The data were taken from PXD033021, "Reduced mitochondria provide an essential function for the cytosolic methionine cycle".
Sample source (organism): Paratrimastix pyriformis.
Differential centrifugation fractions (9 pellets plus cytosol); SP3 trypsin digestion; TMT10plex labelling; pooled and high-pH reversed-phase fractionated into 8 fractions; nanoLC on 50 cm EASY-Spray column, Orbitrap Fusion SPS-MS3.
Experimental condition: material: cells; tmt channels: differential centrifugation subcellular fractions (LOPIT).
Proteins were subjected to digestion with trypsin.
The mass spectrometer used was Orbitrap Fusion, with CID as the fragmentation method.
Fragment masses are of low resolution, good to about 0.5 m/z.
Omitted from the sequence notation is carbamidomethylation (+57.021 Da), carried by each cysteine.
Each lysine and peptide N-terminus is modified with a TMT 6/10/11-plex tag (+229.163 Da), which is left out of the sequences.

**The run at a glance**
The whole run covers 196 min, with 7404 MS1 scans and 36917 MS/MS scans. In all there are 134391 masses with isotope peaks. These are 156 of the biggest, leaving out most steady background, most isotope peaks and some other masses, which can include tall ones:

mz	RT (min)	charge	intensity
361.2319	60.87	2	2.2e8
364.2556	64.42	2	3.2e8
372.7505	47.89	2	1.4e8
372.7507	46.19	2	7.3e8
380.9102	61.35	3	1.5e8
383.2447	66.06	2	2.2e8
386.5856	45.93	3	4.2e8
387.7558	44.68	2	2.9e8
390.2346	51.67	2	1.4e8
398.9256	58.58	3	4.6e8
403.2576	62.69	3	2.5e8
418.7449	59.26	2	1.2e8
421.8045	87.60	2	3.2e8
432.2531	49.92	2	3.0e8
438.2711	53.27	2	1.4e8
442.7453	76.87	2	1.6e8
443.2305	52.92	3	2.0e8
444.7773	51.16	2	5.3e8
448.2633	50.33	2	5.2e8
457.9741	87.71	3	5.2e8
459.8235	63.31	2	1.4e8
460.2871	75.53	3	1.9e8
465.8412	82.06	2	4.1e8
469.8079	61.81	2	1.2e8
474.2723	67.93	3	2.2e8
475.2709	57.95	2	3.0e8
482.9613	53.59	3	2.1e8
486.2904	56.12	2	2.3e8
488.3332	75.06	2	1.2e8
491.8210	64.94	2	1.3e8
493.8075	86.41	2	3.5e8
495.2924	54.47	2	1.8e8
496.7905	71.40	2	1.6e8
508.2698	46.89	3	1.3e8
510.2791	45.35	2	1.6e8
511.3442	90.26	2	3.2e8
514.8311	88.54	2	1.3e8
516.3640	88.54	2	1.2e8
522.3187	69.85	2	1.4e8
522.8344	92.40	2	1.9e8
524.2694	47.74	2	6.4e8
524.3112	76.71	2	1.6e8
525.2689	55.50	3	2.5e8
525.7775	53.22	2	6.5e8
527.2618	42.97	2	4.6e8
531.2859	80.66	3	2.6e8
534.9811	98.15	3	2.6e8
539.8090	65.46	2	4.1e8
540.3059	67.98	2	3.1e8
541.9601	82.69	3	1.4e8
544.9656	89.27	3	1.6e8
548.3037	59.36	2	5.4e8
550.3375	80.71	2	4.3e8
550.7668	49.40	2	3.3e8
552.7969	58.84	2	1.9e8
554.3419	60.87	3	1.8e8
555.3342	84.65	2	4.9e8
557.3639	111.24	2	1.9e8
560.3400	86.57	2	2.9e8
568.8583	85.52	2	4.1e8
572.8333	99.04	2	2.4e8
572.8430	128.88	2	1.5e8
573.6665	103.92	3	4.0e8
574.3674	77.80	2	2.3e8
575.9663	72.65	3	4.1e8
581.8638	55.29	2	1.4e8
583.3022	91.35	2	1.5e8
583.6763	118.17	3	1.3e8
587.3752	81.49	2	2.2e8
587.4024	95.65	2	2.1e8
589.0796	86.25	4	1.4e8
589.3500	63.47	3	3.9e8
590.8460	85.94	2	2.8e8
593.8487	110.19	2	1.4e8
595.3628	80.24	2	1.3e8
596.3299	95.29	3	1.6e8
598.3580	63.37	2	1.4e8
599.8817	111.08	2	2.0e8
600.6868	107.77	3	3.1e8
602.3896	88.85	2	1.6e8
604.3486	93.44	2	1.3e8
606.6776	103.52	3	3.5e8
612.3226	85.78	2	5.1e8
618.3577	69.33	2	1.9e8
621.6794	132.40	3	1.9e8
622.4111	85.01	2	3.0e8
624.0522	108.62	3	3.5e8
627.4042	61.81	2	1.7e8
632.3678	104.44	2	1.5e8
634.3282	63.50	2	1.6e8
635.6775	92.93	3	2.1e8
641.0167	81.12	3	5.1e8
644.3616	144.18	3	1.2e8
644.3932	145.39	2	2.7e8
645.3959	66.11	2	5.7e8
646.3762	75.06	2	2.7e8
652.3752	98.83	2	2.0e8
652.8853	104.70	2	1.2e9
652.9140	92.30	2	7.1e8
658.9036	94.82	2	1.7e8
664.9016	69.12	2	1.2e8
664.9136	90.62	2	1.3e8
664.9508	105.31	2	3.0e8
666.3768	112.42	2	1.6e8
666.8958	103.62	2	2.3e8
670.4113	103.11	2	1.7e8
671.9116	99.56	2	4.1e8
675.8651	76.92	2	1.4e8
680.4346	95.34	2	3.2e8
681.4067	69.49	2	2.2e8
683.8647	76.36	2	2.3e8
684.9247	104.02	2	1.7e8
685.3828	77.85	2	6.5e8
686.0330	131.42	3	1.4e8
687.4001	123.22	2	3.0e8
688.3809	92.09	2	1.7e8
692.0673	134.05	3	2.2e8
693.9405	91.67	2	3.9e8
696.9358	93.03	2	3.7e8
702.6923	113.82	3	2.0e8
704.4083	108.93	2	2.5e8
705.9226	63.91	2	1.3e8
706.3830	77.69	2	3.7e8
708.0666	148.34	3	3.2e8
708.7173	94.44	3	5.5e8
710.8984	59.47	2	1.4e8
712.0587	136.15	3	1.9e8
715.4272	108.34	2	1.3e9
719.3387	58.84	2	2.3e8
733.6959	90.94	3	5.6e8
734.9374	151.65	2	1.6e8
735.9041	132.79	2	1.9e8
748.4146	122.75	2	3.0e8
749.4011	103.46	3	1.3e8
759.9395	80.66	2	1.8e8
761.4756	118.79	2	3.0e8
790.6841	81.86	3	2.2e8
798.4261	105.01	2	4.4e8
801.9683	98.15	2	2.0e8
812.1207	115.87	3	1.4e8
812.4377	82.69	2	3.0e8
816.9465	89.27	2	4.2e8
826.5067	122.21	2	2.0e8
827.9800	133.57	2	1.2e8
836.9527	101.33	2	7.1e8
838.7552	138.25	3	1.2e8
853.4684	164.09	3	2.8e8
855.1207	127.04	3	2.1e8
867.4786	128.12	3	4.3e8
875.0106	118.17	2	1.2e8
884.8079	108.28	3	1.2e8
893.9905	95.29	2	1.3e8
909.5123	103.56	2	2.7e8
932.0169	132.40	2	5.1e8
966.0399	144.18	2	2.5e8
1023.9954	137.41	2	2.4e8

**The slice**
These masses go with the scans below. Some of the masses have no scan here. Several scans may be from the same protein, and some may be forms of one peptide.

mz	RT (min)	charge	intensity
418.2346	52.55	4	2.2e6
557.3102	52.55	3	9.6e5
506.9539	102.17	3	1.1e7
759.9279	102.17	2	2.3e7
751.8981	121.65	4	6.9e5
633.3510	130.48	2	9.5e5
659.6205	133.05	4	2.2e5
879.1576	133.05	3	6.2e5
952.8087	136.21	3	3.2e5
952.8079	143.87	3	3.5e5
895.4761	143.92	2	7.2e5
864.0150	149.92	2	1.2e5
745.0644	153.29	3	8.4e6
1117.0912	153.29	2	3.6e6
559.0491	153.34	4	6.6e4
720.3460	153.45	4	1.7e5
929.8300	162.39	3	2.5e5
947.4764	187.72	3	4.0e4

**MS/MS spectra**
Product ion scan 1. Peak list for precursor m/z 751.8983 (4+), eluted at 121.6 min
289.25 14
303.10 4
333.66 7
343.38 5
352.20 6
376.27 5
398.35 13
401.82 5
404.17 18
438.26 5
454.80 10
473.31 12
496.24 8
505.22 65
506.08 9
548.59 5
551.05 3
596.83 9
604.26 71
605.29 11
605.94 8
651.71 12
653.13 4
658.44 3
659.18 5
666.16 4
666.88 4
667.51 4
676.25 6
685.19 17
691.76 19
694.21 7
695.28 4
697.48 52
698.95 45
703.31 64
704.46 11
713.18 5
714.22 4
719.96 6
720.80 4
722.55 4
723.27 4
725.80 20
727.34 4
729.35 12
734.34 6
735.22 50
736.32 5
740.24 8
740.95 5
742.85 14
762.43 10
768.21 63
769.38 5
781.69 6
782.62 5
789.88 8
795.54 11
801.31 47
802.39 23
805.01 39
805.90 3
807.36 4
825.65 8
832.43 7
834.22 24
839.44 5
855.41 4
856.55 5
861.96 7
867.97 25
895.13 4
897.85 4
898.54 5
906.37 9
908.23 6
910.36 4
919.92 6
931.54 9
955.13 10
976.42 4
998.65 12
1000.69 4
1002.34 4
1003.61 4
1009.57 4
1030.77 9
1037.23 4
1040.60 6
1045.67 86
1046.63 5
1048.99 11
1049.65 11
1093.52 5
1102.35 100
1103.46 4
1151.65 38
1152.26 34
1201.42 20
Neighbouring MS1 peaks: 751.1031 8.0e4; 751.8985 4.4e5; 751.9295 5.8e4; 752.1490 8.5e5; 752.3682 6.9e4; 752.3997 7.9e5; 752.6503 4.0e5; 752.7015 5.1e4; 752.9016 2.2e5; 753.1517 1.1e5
Rank 1: AHIDEITSNWPRPEVDIVVVTDGGR, 0.99
Protein: Malic enzyme (PAPYR_8487, A0ABQ8UD51)
Peaks accounted for: 1102.35 [b(17)++]; 1045.67 [b(16)++]; 604.26 [y(6)+]; 505.22 [y(5)+]; 703.31 [y(7)+]; 768.21 [b(18)+++]; 697.48 [b(16)+++]; 735.22 [b(17)+++]; 801.31 [b(19)+++]; 698.95 [b(10)++]; 805.01 [y(15)++]; 1151.65 [b(18)++]; 867.97 [b(21)+++]; 834.22 [b(20)+++]; 802.39 [y(8)+]; 1201.42 [b(19)++]; 404.17 [y(4)+]; 289.25 [y(3)+]; 398.35 [b(5)++]; 998.65 [y(18)++]; 1048.99 [y(19)++]; 704.46 [y(7)+ 13C]; 605.29 [y(6)+ 13C]; 454.80 [b(6)++]; 955.13 [y(17)++]; 506.08 [y(5)+ 13C]; 906.37 [b(22)+++]; 825.65 [b(12)++]; 438.26 [b(2)+]; 1009.57 [b(7)+]

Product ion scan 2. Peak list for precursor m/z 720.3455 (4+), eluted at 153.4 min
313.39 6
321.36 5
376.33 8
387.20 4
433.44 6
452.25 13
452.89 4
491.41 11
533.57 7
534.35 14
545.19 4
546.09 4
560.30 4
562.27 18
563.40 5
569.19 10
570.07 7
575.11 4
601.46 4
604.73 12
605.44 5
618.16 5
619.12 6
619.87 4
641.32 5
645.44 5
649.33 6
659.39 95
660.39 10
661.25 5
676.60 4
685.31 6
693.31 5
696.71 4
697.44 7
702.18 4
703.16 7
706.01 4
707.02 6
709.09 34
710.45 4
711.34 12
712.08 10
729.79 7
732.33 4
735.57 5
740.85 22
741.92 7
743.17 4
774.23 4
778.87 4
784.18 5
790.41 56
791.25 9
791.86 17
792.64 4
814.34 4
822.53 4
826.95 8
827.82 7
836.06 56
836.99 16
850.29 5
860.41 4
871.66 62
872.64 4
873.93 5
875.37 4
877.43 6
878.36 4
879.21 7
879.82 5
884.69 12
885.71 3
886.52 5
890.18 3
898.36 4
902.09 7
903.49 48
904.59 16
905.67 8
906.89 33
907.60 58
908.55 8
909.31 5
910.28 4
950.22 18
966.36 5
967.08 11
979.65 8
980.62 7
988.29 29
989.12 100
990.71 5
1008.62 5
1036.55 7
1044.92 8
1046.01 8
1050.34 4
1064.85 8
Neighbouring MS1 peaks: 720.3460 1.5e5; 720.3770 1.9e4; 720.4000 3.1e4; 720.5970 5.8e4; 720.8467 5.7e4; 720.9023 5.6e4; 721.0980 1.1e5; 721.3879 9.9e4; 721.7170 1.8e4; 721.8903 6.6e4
Rank 1: no confident match

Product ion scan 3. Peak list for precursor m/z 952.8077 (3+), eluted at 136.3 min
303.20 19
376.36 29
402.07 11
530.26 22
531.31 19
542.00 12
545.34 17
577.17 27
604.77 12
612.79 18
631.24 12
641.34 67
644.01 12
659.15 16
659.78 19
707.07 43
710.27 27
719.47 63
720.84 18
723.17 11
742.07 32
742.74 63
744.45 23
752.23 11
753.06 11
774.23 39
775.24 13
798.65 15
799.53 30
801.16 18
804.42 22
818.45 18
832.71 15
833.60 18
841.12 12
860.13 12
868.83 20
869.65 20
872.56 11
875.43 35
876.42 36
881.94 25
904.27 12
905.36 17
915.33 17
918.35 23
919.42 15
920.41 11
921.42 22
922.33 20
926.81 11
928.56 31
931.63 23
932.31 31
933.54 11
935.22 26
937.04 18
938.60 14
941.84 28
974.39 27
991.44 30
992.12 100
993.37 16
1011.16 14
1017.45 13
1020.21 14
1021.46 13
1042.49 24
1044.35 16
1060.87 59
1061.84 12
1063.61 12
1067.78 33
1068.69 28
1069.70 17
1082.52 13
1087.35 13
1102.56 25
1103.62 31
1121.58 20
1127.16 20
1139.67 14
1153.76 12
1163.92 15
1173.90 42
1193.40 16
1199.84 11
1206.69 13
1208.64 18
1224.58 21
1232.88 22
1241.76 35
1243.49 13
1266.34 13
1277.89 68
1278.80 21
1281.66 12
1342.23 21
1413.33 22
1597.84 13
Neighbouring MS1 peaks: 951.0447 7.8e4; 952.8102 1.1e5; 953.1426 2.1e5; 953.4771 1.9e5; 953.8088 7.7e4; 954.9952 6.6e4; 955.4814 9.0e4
Rank 1: VTDNM[+15.9949]LYAAGMALSAQVTDEQVQR, 0.99
Protein: Malic enzyme (PAPYR_8487, A0ABQ8UD51)
Peaks accounted for: 1277.89 [b(22)++]; 742.74 [b(12)++]; 774.23 [y(6)+]; 875.43 [y(7)+]; 991.44 [b(17)++]; 941.84 [b(16)++]; 974.39 [y(8)+]; 1102.56 [y(9)+]; 530.26 [y(4)+]; 1224.58 [b(9)+]; 303.20 [y(2)+]; 545.34 [b(3)+]; 659.15 [y(5)+ or b(4)+]; 1082.52 [b(7)+]; 775.24 [y(6)+ 13C]; 1281.66 [b(10)+]; 402.07 [y(3)+]; 723.17 [y(13)++]

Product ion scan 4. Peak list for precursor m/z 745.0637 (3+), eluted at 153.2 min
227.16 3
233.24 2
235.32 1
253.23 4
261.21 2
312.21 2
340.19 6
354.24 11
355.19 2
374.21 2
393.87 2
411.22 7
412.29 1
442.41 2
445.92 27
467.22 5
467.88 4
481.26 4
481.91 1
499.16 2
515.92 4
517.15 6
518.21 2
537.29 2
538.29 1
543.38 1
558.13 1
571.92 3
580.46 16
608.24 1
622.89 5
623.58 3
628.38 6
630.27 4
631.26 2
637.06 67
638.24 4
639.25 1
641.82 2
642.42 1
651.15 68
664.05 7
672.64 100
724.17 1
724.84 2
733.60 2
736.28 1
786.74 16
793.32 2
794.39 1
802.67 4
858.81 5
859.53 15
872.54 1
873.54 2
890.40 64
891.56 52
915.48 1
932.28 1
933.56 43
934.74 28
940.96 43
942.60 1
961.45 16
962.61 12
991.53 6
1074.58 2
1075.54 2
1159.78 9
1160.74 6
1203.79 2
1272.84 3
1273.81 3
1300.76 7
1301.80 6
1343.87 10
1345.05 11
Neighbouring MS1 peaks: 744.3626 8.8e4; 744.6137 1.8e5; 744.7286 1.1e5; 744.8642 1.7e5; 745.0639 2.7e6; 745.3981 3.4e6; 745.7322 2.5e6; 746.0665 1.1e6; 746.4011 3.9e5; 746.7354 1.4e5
Rank 1: LVTENFPEIAPYIYTPH, 0.99
Protein: Malic enzyme (PAPYR_8487, A0ABQ8UD51)
Peaks accounted for: 672.64 [b(10)++ or b(4)+]; 651.15 [y(11)++]; 637.06 [b(9)++]; 890.40 [y(7)+]; 933.56 [b(6)+]; 940.96 [b(14)++]; 934.74 [b(6)+ 13C]; 445.92 [y(7)++]; 580.46 [b(8)++]; 786.74 [b(5)+]; 961.45 [y(8)+]; 354.24 [y(3)+]; 1343.87 [b(10)+]; 1159.78 [b(8)+]; 1300.76 [y(11)+]; 517.15 [y(4)+]; 1160.74 [b(8)+ 13C]; 1301.80 [y(11)+ 13C]; 802.67 [b(12)++]; 253.23 [y(2)+]; 630.27 [y(5)+]; 481.26 [y(8)++]; 1272.84 [b(9)+]; 1273.81 [b(9)+ 13C]; 355.19 [y(3)+ 13C]; 793.32 [y(6)+]; 1074.58 [y(9)+]; 518.21 [y(4)+ 13C]; 631.26 [y(5)+ 13C]; 794.39 [y(6)+ 13C]

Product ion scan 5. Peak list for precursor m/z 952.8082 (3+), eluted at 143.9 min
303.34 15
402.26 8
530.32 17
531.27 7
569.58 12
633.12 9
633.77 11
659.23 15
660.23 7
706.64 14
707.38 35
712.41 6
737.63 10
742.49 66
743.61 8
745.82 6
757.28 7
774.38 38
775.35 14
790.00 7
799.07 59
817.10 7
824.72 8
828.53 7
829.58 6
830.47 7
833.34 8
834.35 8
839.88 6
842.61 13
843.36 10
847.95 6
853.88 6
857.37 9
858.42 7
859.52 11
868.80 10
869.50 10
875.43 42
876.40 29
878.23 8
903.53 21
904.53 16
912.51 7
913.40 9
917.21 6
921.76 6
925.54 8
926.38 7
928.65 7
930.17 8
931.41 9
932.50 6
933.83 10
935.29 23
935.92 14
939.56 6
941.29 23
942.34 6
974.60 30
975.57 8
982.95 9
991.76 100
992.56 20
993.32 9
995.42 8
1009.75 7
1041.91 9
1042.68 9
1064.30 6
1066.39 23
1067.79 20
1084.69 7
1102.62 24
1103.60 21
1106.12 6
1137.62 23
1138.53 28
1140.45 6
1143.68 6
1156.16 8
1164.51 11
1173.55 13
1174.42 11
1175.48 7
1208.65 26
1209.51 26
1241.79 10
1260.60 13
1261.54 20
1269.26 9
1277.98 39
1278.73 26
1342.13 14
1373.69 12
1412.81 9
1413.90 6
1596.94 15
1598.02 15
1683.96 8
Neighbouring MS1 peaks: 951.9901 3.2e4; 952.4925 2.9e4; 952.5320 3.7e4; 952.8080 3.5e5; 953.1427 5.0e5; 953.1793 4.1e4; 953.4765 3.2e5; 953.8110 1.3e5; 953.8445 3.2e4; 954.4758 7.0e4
Same precursor as scan 3, but 8 min later. A modification may sit on another residue here, which would move the fragments between the two sites. Recurring here: scan 3's b(22)++, y(2)+, y(3)+, y(4)+, y(6)+, y(7)+, y(8)+ and y(9)+.
Rank 1: VTDNMLYAAGM[+15.9949]ALSAQVTDEQVQR, 0.99
Protein: Malic enzyme (PAPYR_8487, A0ABQ8UD51)
Peaks accounted for: 991.76 [b(17)++]; 742.49 [b(12)++]; 799.07 [b(13)++]; 875.43 [y(7)+]; 1277.98 [b(22)++]; 774.38 [y(6)+]; 974.60 [y(8)+]; 876.40 [y(7)+ 13C]; 1208.65 [b(9)+]; 1102.62 [y(9)+]; 1137.62 [b(8)+]; 903.53 [b(6)+]; 1103.60 [y(9)+ 13C]; 530.32 [y(4)+]; 1598.02 [b(13)+ 13C]; 1596.94 [b(13)+]; 303.34 [y(2)+]; 1342.13 [b(23)++]; 775.35 [y(6)+ 13C]; 1260.60 [y(11)+]; 1173.55 [y(10)+]; 842.61 [b(14)++]; 1373.69 [y(12)+]; 1174.42 [y(10)+ 13C]; 1412.81 [b(11)+]; 1041.91 [b(18)++]; 402.26 [y(3)+]; 878.23 [b(15)++]; 975.57 [y(8)+ 13C]; 1683.96 [b(14)+]; 833.34 [b(14)-H2O++]; 757.28 [y(6)-NH3+]; 790.00 [b(13)-H2O++]; 531.27 [y(4)+ 13C]; 1413.90 [b(11)+ 13C]

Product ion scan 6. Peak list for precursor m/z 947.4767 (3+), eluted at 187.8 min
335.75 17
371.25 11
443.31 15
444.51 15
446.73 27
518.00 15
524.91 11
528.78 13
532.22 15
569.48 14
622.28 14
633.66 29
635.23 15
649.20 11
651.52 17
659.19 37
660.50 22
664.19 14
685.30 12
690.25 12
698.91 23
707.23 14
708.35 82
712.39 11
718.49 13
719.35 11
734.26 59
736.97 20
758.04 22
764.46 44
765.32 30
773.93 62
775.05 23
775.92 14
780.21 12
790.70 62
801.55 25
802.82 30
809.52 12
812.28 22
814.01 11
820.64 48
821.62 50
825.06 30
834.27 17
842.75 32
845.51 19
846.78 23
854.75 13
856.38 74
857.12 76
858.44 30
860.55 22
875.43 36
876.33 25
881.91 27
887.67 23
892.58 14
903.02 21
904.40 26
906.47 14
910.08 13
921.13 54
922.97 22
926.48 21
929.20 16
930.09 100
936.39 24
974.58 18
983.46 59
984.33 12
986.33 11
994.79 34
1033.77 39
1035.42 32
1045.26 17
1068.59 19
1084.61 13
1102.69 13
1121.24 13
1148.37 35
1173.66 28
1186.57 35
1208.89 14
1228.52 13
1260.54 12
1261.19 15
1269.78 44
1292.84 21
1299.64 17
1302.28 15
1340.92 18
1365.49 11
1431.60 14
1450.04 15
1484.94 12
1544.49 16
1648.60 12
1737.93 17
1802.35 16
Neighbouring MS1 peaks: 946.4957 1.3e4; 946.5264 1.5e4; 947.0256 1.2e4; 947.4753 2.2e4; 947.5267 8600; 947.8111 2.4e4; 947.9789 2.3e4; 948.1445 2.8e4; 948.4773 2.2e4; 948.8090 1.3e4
Compared with scan 3, this peptide measures about 15.99 Da lighter. The peaks in common include scan 3's y(7)+. Moved by the same mass, divided by the ion's charge: that scan's b(12)++ to 734.26, b(17)++ to 983.46, b(22)++ to 1269.78.
Rank 1: VTDNMLYAAGMALSAQVTDEQVQR, 0.99
Protein: Malic enzyme (PAPYR_8487, A0ABQ8UD51)
Peaks accounted for: 790.70 [b(13)++]; 983.46 [b(17)++]; 734.26 [b(12)++]; 1269.78 [b(22)++]; 1033.77 [b(18)++]; 659.19 [y(5)+ or b(4)+]; 875.43 [y(7)+]; 1148.37 [y(21)++]; 876.33 [y(7)+ 13C]; 887.67 [y(17)++]; 974.58 [b(17)-H2O++ or y(8)+]; 834.27 [b(14)++]; 1260.54 [y(11)+]

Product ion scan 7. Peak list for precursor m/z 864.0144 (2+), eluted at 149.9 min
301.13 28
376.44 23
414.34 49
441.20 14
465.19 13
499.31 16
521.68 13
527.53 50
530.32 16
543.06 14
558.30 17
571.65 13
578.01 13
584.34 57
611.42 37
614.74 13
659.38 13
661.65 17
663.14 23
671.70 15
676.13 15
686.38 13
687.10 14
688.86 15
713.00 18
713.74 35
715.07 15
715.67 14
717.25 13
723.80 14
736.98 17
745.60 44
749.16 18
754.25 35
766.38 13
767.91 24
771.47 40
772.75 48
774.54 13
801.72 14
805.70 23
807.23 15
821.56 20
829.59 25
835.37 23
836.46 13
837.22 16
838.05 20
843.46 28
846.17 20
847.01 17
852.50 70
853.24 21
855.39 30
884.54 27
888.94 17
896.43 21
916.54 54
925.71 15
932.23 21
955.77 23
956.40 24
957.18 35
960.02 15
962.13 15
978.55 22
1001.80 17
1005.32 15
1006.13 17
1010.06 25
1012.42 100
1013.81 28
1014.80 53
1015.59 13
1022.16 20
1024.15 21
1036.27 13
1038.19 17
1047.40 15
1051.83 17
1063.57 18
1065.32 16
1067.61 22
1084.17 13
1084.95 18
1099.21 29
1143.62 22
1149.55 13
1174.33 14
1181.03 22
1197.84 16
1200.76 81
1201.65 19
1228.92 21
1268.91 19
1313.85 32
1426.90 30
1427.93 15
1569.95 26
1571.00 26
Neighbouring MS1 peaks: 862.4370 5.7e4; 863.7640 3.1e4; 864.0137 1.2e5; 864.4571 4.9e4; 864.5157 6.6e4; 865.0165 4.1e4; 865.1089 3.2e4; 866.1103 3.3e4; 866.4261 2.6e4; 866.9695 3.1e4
Rank 1: ALLGMGALGALAGNLR, 0.99
Protein: Uncharacterized protein (PAPYR_9015, A0ABQ8UAY8)
Peaks accounted for: 1012.42 [y(11)+]; 1200.76 [y(13)+]; 584.34 [b(4)+]; 527.53 [b(3)+]; 414.34 [b(2)+]; 772.75 [b(6)+]; 771.47 [y(8)+]; 1313.85 [y(14)+]; 1426.90 [y(15)+]; 855.39 [parent-H2O++]; 301.13 [b(1)+]; 843.46 [b(7)+]; 1013.81 [b(9)+]; 884.54 [y(9)+]; 955.77 [y(10)+]; 1143.62 [y(12)+]; 1201.65 [y(13)+ 13C]; 1268.91 [b(12)+]; 499.31 [a(3)+]; 530.32 [y(5)+]; 1197.84 [b(11)+]; 1427.93 [y(15)+ 13C]; 715.67 [b(5)+]

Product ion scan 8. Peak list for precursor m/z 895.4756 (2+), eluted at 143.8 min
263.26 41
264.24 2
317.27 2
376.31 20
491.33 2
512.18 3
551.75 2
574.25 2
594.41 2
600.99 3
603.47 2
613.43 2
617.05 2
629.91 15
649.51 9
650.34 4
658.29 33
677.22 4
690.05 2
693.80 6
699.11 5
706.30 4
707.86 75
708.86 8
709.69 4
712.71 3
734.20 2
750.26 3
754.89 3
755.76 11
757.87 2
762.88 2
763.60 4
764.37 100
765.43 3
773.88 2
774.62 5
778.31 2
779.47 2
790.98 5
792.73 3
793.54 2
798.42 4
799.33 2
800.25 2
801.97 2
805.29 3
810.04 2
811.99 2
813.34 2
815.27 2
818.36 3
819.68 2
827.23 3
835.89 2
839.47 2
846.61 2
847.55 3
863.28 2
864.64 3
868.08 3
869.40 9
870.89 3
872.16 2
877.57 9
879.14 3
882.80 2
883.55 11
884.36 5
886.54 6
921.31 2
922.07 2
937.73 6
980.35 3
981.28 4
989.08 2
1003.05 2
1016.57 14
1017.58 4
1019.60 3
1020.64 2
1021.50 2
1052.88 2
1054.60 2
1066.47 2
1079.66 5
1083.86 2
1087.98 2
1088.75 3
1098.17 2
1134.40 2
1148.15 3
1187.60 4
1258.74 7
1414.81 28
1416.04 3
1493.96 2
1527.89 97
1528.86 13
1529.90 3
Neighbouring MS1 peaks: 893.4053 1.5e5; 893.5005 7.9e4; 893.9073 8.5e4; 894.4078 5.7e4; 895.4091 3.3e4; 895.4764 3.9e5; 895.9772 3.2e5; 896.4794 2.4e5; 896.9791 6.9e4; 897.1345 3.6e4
Rank 1: unassigned

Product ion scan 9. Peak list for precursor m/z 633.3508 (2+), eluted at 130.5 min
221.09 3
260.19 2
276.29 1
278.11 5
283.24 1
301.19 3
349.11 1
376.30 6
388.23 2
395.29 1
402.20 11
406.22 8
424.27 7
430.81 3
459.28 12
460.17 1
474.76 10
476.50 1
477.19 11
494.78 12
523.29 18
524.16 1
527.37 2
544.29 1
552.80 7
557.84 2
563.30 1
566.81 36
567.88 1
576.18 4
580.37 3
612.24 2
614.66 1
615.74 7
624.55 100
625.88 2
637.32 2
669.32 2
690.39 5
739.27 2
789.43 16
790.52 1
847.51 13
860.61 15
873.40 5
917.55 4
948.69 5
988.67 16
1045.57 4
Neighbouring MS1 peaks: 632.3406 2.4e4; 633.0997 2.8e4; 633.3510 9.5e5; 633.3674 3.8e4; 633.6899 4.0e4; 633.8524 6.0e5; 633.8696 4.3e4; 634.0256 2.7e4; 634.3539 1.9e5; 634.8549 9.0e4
Rank 1: LALYVAGAGSD, 0.99
Protein: Malic enzyme (PAPYR_8487, A0ABQ8UD51)
Peaks accounted for: 624.55 [parent-H2O++]; 988.67 [b(8)+]; 789.43 [b(5)+]; 860.61 [b(6)+]; 459.28 [y(6)-H2O+]; 477.19 [y(6)+]; 406.22 [y(5)+]; 278.11 [y(3)+]; 690.39 [b(4)+]; 917.55 [b(7)+]; 576.18 [y(7)+]; 1045.57 [b(9)+]; 221.09 [y(2)+]; 527.37 [b(3)+]; 388.23 [y(5)-H2O+]; 260.19 [y(3)-H2O+]; 739.27 [y(8)+]; 790.52 [b(5)+ 13C]; 460.17 [y(6)-H2O+ 13C]; 349.11 [y(4)+]

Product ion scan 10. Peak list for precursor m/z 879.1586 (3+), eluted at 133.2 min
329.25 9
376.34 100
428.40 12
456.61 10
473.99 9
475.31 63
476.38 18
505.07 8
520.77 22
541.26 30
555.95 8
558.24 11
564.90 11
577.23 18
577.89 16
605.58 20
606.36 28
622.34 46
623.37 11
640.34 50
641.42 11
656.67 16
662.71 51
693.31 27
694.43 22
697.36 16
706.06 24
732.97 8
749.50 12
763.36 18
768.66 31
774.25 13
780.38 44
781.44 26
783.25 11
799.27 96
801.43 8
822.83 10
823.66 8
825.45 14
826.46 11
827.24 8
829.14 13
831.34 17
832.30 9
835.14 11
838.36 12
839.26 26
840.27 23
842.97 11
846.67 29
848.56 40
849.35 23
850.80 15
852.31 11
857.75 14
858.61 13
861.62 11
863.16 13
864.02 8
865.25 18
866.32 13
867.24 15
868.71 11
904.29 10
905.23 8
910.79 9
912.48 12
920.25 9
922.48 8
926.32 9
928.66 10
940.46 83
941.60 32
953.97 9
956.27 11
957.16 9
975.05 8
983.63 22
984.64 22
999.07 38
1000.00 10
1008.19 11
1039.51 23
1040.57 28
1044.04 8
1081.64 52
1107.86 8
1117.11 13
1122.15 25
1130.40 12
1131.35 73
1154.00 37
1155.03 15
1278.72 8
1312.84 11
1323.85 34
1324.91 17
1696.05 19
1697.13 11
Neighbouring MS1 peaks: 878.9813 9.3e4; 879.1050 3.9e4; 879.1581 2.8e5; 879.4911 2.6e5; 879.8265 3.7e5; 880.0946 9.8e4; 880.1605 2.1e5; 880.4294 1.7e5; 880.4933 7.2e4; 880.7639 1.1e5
Rank 1: VVIVGAGSAGLGISDAVCSAM[+15.9949]VK, 0.99
Protein: Malic enzyme (PAPYR_8487, A0ABQ8UD51)
Peaks accounted for: 376.34 [y(1)+]; 799.27 [b(16)++]; 940.46 [y(6)+]; 475.31 [y(2)+]; 662.71 [b(13)++]; 640.34 [b(4)+]; 622.34 [y(3)+]; 780.38 [y(5)+]; 848.56 [b(17)++]; 1154.00 [y(22)++]; 1323.85 [b(13)+]; 941.60 [y(6)+ 13C]; 768.66 [b(6)+]; 541.26 [b(3)+]; 1040.57 [b(10)+]; 693.31 [y(4)+]; 781.44 [y(5)+ 13C]; 706.06 [b(14)++]; 1039.51 [y(7)+]; 983.63 [b(9)+]; 1696.05 [b(17)+]; 476.38 [y(2)+ 13C]; 577.23 [b(11)++]; 763.36 [b(15)++ or y(5)-NH3+]; 1324.91 [b(13)+ 13C]; 697.36 [b(5)+]; 825.45 [b(7)+]; 428.40 [b(2)+]; 912.48 [b(8)+]; 623.37 [y(3)+ 13C]; 641.42 [b(4)+ 13C]; 1697.13 [b(17)+ 13C]; 928.66 [b(18)++]; 329.25 [b(1)+]; 922.48 [y(6)-H2O+]; 555.95 [y(8)++]

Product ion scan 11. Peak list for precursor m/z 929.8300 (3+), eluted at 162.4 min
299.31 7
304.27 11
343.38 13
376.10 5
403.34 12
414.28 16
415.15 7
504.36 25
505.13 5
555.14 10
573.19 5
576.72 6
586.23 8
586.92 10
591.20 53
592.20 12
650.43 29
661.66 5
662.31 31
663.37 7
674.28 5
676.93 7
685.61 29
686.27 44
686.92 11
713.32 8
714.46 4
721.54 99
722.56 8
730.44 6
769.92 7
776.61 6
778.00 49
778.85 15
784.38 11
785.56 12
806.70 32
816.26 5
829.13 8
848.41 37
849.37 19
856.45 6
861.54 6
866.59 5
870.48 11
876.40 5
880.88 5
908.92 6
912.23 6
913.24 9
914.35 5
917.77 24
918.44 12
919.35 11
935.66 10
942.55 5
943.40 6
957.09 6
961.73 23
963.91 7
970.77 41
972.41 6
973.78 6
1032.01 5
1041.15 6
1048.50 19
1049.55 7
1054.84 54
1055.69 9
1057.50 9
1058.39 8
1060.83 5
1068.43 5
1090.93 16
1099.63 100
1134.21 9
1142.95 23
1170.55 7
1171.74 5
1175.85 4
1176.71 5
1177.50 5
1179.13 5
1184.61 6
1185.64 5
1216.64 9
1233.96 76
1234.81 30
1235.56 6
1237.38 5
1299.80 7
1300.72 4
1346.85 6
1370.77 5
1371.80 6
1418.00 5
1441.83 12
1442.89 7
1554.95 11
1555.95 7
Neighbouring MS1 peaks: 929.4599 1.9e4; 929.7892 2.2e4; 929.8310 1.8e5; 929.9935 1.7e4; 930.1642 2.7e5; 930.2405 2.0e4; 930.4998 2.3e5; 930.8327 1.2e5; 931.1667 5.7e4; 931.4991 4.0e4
Rank 1: IAPTTAGTDLEAALGQLSWASTVER, 0.99
Protein: Phosphatidylinositol N-acetylglucosaminyltransferase subunit Q (PAPYR_1965, A0ABQ8USU6)
Peaks accounted for: 721.54 [b(13)++]; 1233.96 [b(23)-H2O++ or y(11)+]; 1054.84 [b(19)-H2O++]; 591.20 [y(5)+]; 778.00 [b(14)++]; 686.27 [b(12)++]; 970.77 [b(18)++]; 848.41 [y(7)+]; 806.70 [b(15)++]; 662.31 [y(6)+]; 650.43 [b(11)++]; 504.36 [y(4)+]; 1142.95 [b(21)++]; 961.73 [b(18)-H2O++]; 849.37 [y(7)+ 13C]; 1048.50 [y(9)+]; 414.28 [b(2)+]; 343.38 [b(1)+]; 403.34 [y(3)+]; 592.20 [y(5)+ 13C]; 918.44 [y(8)-NH3+ or b(17)-H2O++]; 1441.83 [b(13)+]; 784.38 [b(6)+]; 870.48 [b(16)++]; 304.27 [y(2)+]; 1554.95 [b(14)+]; 935.66 [y(8)+]; 1216.64 [y(11)-NH3+]; 1057.50 [b(9)+]; 713.32 [b(5)+]; 1049.55 [y(9)+ 13C]; 1299.80 [b(11)+]; 1170.55 [b(10)+]; 663.37 [y(6)+ 13C]; 1555.95 [b(14)+ 13C]; 1442.89 [b(13)+ 13C]; 1346.85 [y(12)+]; 1370.77 [b(12)+]; 1176.71 [y(10)+]; 942.55 [b(8)+]; 573.19 [y(5)-H2O+]; 1171.74 [b(10)+ 13C]; 714.46 [b(5)+ 13C]; 1300.72 [b(11)+ 13C]

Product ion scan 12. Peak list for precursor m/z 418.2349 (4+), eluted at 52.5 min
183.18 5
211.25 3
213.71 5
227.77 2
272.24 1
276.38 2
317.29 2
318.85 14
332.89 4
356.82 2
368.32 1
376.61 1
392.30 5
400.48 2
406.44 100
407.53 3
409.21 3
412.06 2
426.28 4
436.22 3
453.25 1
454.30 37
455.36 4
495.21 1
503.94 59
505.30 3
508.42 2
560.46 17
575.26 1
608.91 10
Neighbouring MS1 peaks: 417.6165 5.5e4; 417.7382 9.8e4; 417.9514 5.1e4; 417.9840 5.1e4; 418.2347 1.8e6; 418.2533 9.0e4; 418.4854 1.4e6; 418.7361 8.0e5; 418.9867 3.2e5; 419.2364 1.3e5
Rank 1: SHPLYMGLNRPR, 0.99
Protein: Malic enzyme (PAPYR_8487, A0ABQ8UD51)
Peaks accounted for: 406.44 [y(10)+++]; 503.94 [y(8)++]; 454.30 [b(2)+]; 560.46 [y(9)++]; 608.91 [y(10)++]; 332.89 [b(4)++]; 455.36 [b(2)+ 13C]; 426.28 [a(2)+]; 436.22 [b(2)-H2O+]; 356.82 [y(6)++]; 317.29 [b(1)+]; 227.77 [b(2)++]; 508.42 [b(7)++]

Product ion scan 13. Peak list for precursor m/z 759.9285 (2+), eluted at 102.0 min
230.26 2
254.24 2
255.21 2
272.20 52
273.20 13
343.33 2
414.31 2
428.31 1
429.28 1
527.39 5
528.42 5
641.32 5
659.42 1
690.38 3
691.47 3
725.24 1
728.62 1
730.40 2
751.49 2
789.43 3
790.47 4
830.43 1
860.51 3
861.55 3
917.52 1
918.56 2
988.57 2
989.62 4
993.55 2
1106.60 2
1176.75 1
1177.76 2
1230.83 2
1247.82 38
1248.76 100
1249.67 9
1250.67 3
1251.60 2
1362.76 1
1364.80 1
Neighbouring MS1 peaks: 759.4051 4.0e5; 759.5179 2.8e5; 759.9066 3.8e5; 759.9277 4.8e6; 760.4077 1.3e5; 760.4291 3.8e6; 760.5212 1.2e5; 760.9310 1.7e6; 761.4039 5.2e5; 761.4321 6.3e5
Against scan 9, this peptide measures about 253.16 Da heavier. Recurring here: that scan's b(3)+, b(4)+, b(5)+, b(6)+ and b(8)+.
Rank 1: LALYVAGAGSDPR, 0.99
Protein: Malic enzyme (PAPYR_8487, A0ABQ8UD51)
Peaks accounted for: 272.20 [y(2)+]; 1247.82 [b(11)+]; 641.32 [y(7)-H2O+]; 527.39 [b(3)+]; 860.51 [b(6)+]; 690.38 [b(4)+]; 789.43 [b(5)+]; 414.31 [b(2)+]; 988.57 [b(8)+]

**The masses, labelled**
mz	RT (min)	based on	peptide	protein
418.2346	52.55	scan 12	SHPLYMGLNRPR	Malic enzyme (A0ABQ8UD51)
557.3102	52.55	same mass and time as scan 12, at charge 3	SHPLYMGLNRPR	Malic enzyme (A0ABQ8UD51)
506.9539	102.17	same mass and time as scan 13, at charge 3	LALYVAGAGSDPR	Malic enzyme (A0ABQ8UD51)
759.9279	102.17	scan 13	LALYVAGAGSDPR	Malic enzyme (A0ABQ8UD51)
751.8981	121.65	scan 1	AHIDEITSNWPRPEVDIVVVTDGGR	Malic enzyme (A0ABQ8UD51)
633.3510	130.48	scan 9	LALYVAGAGSD	Malic enzyme (A0ABQ8UD51)
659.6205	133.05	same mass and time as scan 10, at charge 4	VVIVGAGSAGLGISDAVCSAM[+15.9949]VK	Malic enzyme (A0ABQ8UD51)
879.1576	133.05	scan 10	VVIVGAGSAGLGISDAVCSAM[+15.9949]VK	Malic enzyme (A0ABQ8UD51)
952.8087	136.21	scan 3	VTDNM[+15.9949]LYAAGMALSAQVTDEQVQR	Malic enzyme (A0ABQ8UD51)
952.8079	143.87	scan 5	VTDNMLYAAGM[+15.9949]ALSAQVTDEQVQR	Malic enzyme (A0ABQ8UD51)
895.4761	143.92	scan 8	unknown	-
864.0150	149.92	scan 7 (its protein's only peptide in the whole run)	ALLGMGALGALAGNLR	Uncharacterized protein (A0ABQ8UAY8) (rests on one peptide)
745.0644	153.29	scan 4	LVTENFPEIAPYIYTPH	Malic enzyme (A0ABQ8UD51)
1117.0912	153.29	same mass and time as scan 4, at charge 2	LVTENFPEIAPYIYTPH	Malic enzyme (A0ABQ8UD51)
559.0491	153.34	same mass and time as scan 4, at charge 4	LVTENFPEIAPYIYTPH	Malic enzyme (A0ABQ8UD51)
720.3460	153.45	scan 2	unknown	-
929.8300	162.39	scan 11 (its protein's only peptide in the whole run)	IAPTTAGTDLEAALGQLSWASTVER	Phosphatidylinositol N-acetylglucosaminyltransferase subunit Q (A0ABQ8USU6) (rests on one peptide)
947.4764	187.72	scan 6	VTDNMLYAAGMALSAQVTDEQVQR	Malic enzyme (A0ABQ8UD51)

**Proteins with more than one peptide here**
- Scans 1, 3, 4, 5, 6, 9, 10, 12 and 13: 7 peptides of Malic enzyme (PAPYR_8487, A0ABQ8UD51). These scans cover residues 21-37, 63-87, 106-118, 136-147, 229-251 and 406-429 of its 487 residues.